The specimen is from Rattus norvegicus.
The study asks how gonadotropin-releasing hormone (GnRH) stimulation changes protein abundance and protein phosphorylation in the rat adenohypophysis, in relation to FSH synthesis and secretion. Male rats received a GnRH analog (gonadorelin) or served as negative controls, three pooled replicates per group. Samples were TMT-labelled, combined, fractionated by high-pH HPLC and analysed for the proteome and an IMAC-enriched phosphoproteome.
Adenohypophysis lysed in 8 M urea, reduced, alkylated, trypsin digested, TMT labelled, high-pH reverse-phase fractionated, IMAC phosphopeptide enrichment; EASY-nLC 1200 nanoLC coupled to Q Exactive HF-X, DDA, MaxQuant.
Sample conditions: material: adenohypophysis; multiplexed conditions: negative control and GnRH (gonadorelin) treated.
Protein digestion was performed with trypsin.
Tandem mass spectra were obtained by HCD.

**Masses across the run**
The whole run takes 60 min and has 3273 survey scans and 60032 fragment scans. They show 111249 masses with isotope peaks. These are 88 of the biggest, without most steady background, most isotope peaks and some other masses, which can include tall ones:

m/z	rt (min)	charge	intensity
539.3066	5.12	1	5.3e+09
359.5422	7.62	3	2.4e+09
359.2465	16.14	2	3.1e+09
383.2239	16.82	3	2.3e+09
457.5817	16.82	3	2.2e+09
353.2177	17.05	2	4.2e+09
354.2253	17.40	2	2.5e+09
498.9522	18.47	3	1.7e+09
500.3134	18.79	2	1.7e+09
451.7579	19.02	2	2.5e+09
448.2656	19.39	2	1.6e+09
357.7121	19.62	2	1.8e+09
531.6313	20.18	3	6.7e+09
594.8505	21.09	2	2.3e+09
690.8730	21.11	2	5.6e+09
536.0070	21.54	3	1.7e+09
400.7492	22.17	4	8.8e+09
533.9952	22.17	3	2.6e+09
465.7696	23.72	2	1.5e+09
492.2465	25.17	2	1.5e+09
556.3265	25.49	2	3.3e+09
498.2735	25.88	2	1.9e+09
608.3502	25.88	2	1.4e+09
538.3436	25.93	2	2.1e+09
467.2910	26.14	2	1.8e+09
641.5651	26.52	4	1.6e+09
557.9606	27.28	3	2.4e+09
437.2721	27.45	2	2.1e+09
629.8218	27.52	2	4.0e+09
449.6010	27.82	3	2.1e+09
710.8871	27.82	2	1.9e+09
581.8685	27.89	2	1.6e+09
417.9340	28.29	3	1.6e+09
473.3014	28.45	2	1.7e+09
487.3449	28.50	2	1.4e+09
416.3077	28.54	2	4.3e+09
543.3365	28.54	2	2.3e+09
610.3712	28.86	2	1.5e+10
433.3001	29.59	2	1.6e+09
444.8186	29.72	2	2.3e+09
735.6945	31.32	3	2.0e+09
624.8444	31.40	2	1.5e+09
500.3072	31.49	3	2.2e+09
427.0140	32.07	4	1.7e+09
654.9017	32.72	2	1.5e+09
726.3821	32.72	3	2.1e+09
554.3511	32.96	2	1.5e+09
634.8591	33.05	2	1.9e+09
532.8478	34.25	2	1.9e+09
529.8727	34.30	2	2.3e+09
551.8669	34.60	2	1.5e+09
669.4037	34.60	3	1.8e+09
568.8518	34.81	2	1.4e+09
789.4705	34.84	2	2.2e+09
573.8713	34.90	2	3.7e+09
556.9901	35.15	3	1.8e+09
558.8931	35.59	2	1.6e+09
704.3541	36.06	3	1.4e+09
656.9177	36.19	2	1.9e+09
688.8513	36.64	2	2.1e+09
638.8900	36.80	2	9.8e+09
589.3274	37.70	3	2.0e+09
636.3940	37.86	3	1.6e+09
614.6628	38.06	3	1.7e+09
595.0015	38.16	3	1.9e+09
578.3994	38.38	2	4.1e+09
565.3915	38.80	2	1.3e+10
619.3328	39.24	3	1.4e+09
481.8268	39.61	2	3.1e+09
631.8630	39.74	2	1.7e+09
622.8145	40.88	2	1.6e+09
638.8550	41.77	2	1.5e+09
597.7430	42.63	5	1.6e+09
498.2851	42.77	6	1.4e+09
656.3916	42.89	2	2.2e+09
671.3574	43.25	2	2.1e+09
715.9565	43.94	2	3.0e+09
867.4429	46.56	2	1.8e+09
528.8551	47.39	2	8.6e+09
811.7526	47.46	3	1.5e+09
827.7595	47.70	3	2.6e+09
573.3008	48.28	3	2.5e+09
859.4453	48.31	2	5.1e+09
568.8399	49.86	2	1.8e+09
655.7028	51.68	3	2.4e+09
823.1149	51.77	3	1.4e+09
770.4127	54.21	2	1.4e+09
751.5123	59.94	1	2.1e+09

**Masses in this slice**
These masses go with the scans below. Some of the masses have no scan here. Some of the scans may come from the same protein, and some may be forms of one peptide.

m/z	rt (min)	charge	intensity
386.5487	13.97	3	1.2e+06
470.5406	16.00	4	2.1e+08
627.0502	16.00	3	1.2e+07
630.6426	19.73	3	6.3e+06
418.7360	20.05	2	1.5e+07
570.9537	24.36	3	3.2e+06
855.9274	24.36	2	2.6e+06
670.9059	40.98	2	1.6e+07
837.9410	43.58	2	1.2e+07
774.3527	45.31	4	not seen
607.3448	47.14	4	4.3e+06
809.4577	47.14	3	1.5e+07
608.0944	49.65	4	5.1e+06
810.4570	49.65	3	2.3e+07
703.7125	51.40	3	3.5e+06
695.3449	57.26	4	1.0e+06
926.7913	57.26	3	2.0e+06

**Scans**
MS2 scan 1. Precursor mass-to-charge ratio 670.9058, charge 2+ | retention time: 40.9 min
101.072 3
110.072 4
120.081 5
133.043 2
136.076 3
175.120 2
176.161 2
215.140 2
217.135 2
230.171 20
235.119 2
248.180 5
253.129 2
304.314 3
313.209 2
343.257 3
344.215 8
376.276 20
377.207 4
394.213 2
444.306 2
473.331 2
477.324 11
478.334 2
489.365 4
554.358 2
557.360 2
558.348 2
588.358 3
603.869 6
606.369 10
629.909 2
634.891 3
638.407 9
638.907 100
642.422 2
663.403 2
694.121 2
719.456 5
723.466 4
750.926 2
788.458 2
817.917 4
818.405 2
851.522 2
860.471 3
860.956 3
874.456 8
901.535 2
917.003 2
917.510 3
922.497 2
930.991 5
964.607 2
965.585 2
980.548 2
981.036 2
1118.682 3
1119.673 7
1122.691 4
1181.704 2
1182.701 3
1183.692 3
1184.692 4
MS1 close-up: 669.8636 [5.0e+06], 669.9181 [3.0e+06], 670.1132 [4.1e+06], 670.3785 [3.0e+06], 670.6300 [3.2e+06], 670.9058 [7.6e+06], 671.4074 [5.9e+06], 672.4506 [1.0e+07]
Interpreted peaks: 376.276 (y1), 489.365 (y2), 723.466 (y4), 851.522 (y5), 964.607 (y6), 377.207 (b1), 788.458 (b5-CH4SO), 901.535 (b6-CH4SO), 638.907 (prec-CH4SO(2+)), 101.072 (Q immonium), 120.081 (F immonium), 230.171 (tag ion)
Suggested sequence: [TMT6plex]-M[Oxidation]LQSFIK[TMT6plex] [90%]

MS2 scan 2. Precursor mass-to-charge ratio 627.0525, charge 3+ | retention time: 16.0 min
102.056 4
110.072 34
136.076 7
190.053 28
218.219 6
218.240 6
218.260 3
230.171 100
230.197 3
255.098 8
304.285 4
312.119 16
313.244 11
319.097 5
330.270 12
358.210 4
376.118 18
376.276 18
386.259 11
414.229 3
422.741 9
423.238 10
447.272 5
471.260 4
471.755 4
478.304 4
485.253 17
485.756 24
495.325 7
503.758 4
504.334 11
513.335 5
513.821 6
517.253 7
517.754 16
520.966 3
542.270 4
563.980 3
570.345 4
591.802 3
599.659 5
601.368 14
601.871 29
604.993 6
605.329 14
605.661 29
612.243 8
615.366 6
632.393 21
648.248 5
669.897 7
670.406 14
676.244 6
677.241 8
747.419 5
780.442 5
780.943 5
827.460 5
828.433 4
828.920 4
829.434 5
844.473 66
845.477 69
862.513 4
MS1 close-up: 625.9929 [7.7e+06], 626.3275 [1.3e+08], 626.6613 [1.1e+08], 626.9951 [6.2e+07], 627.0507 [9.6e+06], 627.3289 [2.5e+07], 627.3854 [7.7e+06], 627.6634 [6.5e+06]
Interpreted peaks: 376.276 (y1), 513.335 (y2), 478.304 (b5(2+)), 513.821 (b6(2+)), 495.325 (y2-H2O), 102.056 (E immonium), 110.072 (H immonium), 230.171 (tag ion)
Suggested sequence: [TMT6plex]-AK[TMT6plex]PAEAPATAHK[TMT6plex] [90%]

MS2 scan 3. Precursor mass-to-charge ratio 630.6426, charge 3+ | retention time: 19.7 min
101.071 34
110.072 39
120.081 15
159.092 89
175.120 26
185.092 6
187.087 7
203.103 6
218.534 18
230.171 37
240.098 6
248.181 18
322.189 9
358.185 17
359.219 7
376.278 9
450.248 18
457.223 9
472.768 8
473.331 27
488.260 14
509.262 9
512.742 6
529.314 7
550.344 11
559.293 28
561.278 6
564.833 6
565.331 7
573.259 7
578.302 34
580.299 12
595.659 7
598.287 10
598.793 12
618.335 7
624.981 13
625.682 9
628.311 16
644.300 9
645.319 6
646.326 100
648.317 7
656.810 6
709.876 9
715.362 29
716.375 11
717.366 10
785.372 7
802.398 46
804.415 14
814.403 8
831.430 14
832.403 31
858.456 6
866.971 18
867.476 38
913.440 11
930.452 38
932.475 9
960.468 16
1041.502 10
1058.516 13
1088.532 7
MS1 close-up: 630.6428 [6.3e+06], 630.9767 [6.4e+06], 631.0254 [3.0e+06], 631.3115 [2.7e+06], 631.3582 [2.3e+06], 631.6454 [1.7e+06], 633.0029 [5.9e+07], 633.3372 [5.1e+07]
Interpreted peaks: 175.120 (y1), 322.189 (y2), 450.248 (y3), 578.302 (y4), 715.362 (y5), 358.185 (y5(2+)), 802.398 (y6), 930.452 (y7), 1058.516 (y8), 359.219 (b1), 488.260 (b2), 559.293 (b3), 646.326 (b4), 832.403 (b5), 960.468 (b6), 1088.532 (b7), 656.810 (b9(2+)), 561.278 (y4-NH3), 785.372 (y6-NH3), 913.440 (y7-NH3), 457.223 (y7-NH3(2+)), 1041.502 (y8-NH3), 628.311 (b4-H2O), 814.403 (b5-H2O), 618.335 (a4), 804.415 (a5), 932.475 (a6), 101.071 (Q immonium), 110.072 (H immonium), 120.081 (F immonium), 159.092 (W immonium), 230.171 (tag ion)
Suggested sequence: [TMT6plex]-EEASWQQSHQQFR [99%]

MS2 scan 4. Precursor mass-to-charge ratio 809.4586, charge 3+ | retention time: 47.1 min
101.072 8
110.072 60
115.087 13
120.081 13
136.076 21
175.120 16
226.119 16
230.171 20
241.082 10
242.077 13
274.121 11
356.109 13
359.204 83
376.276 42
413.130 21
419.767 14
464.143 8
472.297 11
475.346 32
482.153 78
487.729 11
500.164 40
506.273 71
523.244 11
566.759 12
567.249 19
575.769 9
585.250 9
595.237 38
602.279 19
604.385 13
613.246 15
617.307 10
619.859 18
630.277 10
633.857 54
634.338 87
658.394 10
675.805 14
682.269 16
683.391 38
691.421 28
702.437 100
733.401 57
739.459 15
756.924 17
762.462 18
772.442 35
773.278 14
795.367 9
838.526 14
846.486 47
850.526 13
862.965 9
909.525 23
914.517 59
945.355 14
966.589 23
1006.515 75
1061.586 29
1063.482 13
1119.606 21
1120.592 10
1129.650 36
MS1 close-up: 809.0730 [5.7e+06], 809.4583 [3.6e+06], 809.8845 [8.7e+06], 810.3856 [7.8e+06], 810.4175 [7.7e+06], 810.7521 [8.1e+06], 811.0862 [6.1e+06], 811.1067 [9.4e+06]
Interpreted peaks: 376.276 (y1), 702.437 (y5), 914.517 (y7), 1061.586 (y8), 472.297 (b2), 739.459 (b5), 838.526 (b6), 966.589 (b7), 1129.650 (b8), 633.857 (b9(2+)), 683.391 (b10(2+)), 756.924 (b11(2+)), 862.965 (b13(2+)), 226.119 (internal PAG), 101.072 (Q immonium), 110.072 (H immonium), 120.081 (F immonium), 136.076 (Y immonium), 230.171 (tag ion)
Suggested sequence: [TMT6plex]-ELPLGVQYHVFPDPAGTK[TMT6plex] [99%]

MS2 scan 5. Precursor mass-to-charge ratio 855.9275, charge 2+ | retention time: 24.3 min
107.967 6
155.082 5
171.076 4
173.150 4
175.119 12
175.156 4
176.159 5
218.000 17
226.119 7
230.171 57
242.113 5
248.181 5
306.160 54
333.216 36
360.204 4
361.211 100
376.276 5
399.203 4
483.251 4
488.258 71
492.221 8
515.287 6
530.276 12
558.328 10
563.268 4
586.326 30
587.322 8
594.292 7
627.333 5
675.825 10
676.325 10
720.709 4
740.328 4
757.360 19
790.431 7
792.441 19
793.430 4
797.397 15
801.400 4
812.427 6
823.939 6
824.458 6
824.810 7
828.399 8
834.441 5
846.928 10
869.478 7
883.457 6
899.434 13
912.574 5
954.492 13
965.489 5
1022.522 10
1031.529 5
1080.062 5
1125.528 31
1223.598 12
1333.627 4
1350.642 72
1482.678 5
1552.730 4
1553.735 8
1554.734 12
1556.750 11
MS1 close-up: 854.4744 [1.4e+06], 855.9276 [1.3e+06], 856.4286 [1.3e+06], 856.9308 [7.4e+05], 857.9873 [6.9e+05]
Interpreted peaks: 175.119 (y1), 360.204 (y4), 488.258 (y6), 757.360 (y9), 828.399 (y10), 899.434 (y11), 1125.528 (y13), 563.268 (y13(2+)), 1350.642 (y16), 675.825 (y16(2+)), 361.211 (b1), 515.287 (b3), 586.326 (b4), 812.427 (b6), 883.457 (b7), 954.492 (b8), 1223.598 (b11), 740.328 (y9-NH3), 333.216 (a1), 558.328 (a4), 846.928 (prec-H2O(2+)), 155.082 (internal PG), 226.119 (internal PGA), 230.171 (tag ion), 676.325 (y16(2+) 13C)
Suggested sequence: [TMT6plex]-MPGAPEAAPGDGAGAGR [99%]

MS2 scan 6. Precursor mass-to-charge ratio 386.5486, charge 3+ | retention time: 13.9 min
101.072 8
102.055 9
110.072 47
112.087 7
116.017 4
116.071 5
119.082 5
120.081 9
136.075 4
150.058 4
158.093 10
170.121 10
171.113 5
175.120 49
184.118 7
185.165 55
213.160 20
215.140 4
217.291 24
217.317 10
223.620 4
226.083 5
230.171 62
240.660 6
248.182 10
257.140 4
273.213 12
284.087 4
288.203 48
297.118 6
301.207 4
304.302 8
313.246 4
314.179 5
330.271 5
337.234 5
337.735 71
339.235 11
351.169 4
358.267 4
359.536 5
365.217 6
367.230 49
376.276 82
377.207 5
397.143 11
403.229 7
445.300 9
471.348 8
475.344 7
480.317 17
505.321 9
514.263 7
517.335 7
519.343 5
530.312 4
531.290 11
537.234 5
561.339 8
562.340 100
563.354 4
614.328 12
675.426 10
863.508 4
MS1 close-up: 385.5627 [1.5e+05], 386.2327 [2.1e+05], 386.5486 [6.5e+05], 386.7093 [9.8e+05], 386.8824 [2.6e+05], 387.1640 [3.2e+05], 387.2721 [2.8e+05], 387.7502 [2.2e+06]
Interpreted peaks: 175.120 (y1), 288.203 (y2), 403.229 (y3), 531.290 (y4), 367.230 (b1), 184.118 (b1(2+)), 480.317 (b2), 240.660 (b2(2+)), 314.179 (b3(2+)), 158.093 (y1-NH3), 514.263 (y4-NH3), 257.140 (y4-H2O(2+)), 614.328 (y5-CH4SO), 563.354 (b3-CH4SO), 339.235 (a1), 365.217 (prec-CH4SO(3+)), 101.072 (Q immonium), 110.072 (H immonium), 112.087 (R-NH3 immonium), 230.171 (tag ion)
Suggested sequence: [TMT6plex]-HLM[Oxidation]QDLR [99%]

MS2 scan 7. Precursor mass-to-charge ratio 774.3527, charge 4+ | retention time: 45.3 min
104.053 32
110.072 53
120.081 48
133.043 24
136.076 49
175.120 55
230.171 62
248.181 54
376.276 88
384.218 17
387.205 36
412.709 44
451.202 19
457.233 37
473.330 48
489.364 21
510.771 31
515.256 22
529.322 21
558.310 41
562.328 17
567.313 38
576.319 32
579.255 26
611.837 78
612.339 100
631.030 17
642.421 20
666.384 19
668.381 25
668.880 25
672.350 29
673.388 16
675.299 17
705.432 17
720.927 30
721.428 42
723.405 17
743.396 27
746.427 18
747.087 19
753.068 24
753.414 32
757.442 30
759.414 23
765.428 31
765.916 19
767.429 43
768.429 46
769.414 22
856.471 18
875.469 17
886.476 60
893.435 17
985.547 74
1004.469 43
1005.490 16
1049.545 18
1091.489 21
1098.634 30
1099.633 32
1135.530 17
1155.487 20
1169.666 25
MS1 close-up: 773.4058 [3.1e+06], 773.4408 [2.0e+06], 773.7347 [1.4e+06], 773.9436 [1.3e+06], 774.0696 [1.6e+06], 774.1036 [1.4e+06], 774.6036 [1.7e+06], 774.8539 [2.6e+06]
Interpreted peaks: 175.120 (y1), 451.202 (y3), 579.255 (y4), 1155.487 (y9), 558.310 (b3), 672.350 (b4), 1004.469 (b7), 515.256 (y4-CH4SO), 1091.489 (y9-CH4SO), 104.053 (M immonium), 120.081 (F immonium), 133.043 (C(cam) immonium), 230.171 (tag ion)
Suggested sequence: [TMT6plex]-EAQNTC[Carbamidomethyl]AMLTTFNEVDM[Oxidation]SNIQEM[Oxidation]R [85%]

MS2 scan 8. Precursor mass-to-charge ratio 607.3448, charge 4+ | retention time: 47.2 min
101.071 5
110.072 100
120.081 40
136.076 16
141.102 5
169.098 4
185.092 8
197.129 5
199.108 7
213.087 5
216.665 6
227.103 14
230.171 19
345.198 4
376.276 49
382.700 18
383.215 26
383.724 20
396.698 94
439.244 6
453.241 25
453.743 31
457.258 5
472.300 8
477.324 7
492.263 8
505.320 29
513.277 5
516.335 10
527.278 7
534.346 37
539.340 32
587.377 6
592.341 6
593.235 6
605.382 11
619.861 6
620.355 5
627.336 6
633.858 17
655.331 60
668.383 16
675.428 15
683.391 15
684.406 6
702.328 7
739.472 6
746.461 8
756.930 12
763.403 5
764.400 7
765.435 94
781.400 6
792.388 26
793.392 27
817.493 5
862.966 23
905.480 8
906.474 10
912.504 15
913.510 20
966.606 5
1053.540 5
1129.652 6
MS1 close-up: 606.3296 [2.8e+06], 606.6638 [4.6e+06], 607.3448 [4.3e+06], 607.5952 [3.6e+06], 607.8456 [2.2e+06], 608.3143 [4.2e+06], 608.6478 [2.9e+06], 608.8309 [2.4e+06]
Same neutral mass as scan 4, in a different charge state and at about the same time. Recurring here: scan 4's b2, b8, b9(2+), b10(2+), b11(2+), b13(2+) and y1.
Interpreted peaks: 376.276 (y1), 477.324 (y2), 534.346 (y3), 605.382 (y4), 472.300 (b2), 1129.652 (b8), 633.858 (b9(2+)), 683.391 (b10(2+)), 756.930 (b11(2+)), 862.966 (b13(2+)), 516.335 (y3-H2O), 587.377 (y4-H2O), 101.071 (Q immonium), 110.072 (H immonium), 120.081 (F immonium), 136.076 (Y immonium), 230.171 (tag ion)
Suggested sequence: [TMT6plex]-ELPLGVQYHVFPDPAGTK[TMT6plex] [99%]
Probably mixed in: [TMT6plex]-DFYHLFPEYK[TMT6plex], charge 3, m/z 606.33; its peaks: 492.263 (b2), 539.340 (y2), 655.331 (b3), 668.383 (y3), 765.435 (y4), 792.388 (b4), 905.480 (b5), 912.504 (y5)

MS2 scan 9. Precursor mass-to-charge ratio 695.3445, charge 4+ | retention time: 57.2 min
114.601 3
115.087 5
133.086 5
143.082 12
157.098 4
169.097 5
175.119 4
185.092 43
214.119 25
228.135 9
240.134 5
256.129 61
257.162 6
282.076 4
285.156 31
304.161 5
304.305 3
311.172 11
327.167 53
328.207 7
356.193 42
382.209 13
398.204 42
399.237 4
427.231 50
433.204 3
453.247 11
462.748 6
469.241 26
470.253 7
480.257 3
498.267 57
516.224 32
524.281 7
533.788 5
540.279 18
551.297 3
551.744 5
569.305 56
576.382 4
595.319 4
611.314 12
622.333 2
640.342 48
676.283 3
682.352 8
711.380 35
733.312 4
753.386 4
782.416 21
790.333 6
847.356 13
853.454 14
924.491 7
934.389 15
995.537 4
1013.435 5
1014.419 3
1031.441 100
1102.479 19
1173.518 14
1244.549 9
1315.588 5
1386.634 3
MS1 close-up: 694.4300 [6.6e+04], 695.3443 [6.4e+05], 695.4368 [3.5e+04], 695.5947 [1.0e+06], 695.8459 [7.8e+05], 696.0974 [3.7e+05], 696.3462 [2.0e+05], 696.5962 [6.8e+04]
Interpreted peaks: 175.119 (y1), 304.161 (y2), 433.204 (y3), 733.312 (y7), 790.333 (y8), 847.356 (y9), 934.389 (y10), 1031.441 (y11), 516.224 (y11(2+)), 1102.479 (y12), 551.744 (y12(2+)), 1173.518 (y13), 1244.549 (y14), 1315.588 (y15), 1386.634 (y16), 185.092 (b2), 256.129 (b3), 327.167 (b4), 398.204 (b5), 469.241 (b6), 540.279 (b7), 611.314 (b8), 682.352 (b9), 753.386 (b10), 1013.435 (y11-H2O), 1014.419 (y11-NH3), 157.098 (a2), 228.135 (a3), 115.087 (internal AA-CO), 143.082 (internal AA), 169.097 (internal AP), 214.119 (internal AAA), 240.134 (internal AAP), 285.156 (internal AAAA), 311.172 (internal AAAP)
Suggested sequence: [Acetyl]-AAAAAAAAAAAAAAAAAAAAAAAAPSGGGGGEEER [99%]

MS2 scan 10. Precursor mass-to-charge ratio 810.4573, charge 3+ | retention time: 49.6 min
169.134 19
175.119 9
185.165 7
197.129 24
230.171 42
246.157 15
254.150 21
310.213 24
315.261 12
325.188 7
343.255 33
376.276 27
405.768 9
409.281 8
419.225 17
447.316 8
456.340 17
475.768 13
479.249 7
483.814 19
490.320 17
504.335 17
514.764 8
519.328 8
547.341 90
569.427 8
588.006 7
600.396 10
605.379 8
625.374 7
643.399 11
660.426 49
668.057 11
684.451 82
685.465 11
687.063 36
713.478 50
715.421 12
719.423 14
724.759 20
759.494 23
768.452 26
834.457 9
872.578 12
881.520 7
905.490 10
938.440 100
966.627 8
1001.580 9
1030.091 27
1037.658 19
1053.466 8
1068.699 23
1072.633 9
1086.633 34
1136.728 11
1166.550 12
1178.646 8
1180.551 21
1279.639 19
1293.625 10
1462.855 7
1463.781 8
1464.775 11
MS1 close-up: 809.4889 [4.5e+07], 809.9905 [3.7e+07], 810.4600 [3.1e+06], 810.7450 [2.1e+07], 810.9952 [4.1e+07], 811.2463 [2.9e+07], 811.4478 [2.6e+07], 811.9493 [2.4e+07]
Interpreted peaks: 376.276 (y1), 447.316 (y2), 504.335 (y3), 605.379 (y4), 719.423 (y5), 834.457 (y6), 905.490 (y7), 1180.551 (y9), 1293.625 (y10), 343.255 (b1), 600.396 (b4), 713.478 (b5), 966.627 (b8), 1037.658 (b9), 1136.728 (b10), 315.261 (a1), 254.150 (internal PVG), 310.213 (internal LPV), 325.188 (internal PVGA), 230.171 (tag ion)
Suggested sequence: [TMT6plex]-ISLGLPVGAVIN[Deamidated]C[Carbamidomethyl]ADNTGAK[TMT6plex] [98%]

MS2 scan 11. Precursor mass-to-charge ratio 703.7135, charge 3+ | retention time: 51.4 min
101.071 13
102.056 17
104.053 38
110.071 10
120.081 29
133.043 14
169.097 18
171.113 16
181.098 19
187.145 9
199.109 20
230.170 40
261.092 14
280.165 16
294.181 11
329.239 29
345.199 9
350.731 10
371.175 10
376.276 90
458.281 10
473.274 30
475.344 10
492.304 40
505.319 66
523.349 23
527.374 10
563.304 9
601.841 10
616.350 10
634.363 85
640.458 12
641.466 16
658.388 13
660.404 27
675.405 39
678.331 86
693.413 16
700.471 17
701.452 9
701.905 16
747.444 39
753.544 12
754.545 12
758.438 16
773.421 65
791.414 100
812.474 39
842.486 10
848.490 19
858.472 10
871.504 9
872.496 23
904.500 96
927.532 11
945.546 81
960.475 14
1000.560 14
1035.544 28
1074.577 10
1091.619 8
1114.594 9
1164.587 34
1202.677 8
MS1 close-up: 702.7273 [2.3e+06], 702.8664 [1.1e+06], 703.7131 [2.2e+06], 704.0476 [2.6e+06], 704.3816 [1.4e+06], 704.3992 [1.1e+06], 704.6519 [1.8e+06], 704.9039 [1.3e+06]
Interpreted peaks: 376.276 (y1), 505.319 (y2), 634.363 (y3), 747.444 (y4), 848.490 (y5), 945.546 (y6), 473.274 (y6(2+)), 1074.577 (y7), 345.199 (b1), 563.304 (b3), 678.331 (b4), 791.414 (b5), 904.500 (b6), 1035.544 (b7), 1164.587 (b8), 616.350 (y3-H2O), 927.532 (y6-H2O), 171.113 (internal PT-CO), 181.098 (internal PT-H2O), 199.109 (internal PT), 261.092 (internal ME), 102.056 (E immonium), 104.053 (M immonium), 120.081 (F immonium), 230.170 (tag ion)
Suggested sequence: [TMT6plex]-DFADILMEPTLEEK[TMT6plex] [99%]

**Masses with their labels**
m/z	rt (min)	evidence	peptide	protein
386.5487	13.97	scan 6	[TMT6plex]-HLM[Oxidation]QDLR	Brix1
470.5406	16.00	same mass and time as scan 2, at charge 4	[TMT6plex]-AK[TMT6plex]PAEAPATAHK[TMT6plex]	a variant or close relative of Dlst
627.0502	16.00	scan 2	[TMT6plex]-AK[TMT6plex]PAEAPATAHK[TMT6plex]	a variant or close relative of Dlst
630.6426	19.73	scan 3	[TMT6plex]-EEASWQQSHQQFR	Mdn1
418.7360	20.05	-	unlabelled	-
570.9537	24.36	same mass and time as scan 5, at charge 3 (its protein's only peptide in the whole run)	[TMT6plex]-MPGAPEAAPGDGAGAGR	Rock2 (rests on one peptide)
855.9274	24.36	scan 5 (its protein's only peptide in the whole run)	[TMT6plex]-MPGAPEAAPGDGAGAGR	Rock2 (rests on one peptide)
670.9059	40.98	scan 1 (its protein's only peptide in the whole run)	[TMT6plex]-M[Oxidation]LQSFIK[TMT6plex]	Atp5mpl (rests on one peptide)
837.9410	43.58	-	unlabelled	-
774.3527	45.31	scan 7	[TMT6plex]-EAQNTC[Carbamidomethyl]AMLTTFNEVDM[Oxidation]SNIQEM[Oxidation]R	Dlst
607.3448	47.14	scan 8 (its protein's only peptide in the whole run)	[TMT6plex]-ELPLGVQYHVFPDPAGTK[TMT6plex]	Fpgt (rests on one peptide)
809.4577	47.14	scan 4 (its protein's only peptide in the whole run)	[TMT6plex]-ELPLGVQYHVFPDPAGTK[TMT6plex]	Fpgt (rests on one peptide)
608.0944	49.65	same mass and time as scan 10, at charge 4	[TMT6plex]-ISLGLPVGAVIN[Deamidated]C[Carbamidomethyl]ADNTGAK[TMT6plex]	Rpl23
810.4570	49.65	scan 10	[TMT6plex]-ISLGLPVGAVIN[Deamidated]C[Carbamidomethyl]ADNTGAK[TMT6plex]	Rpl23
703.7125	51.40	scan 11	[TMT6plex]-DFADILMEPTLEEK[TMT6plex]	Mdn1
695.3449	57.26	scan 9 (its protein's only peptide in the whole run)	[Acetyl]-AAAAAAAAAAAAAAAAAAAAAAAAPSGGGGGEEER	Mecp2 (rests on one peptide)
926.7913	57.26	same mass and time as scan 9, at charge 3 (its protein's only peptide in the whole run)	[Acetyl]-AAAAAAAAAAAAAAAAAAAAAAAAPSGGGGGEEER	Mecp2 (rests on one peptide)

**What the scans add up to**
- Scans 2 and 7: 2 peptides of Dihydrolipoyllysine-residue succinyltransferase component of 2-oxoglutarate dehydrogenase complex, mitochondrial (Dlst, Q01205) or of its close relatives.
- Scans 3 and 11: 2 peptides of Midasin (Mdn1, A0A0G2K9L9). These scans cover residues 3365-3377 and 3577-3590 of its 5589 residues.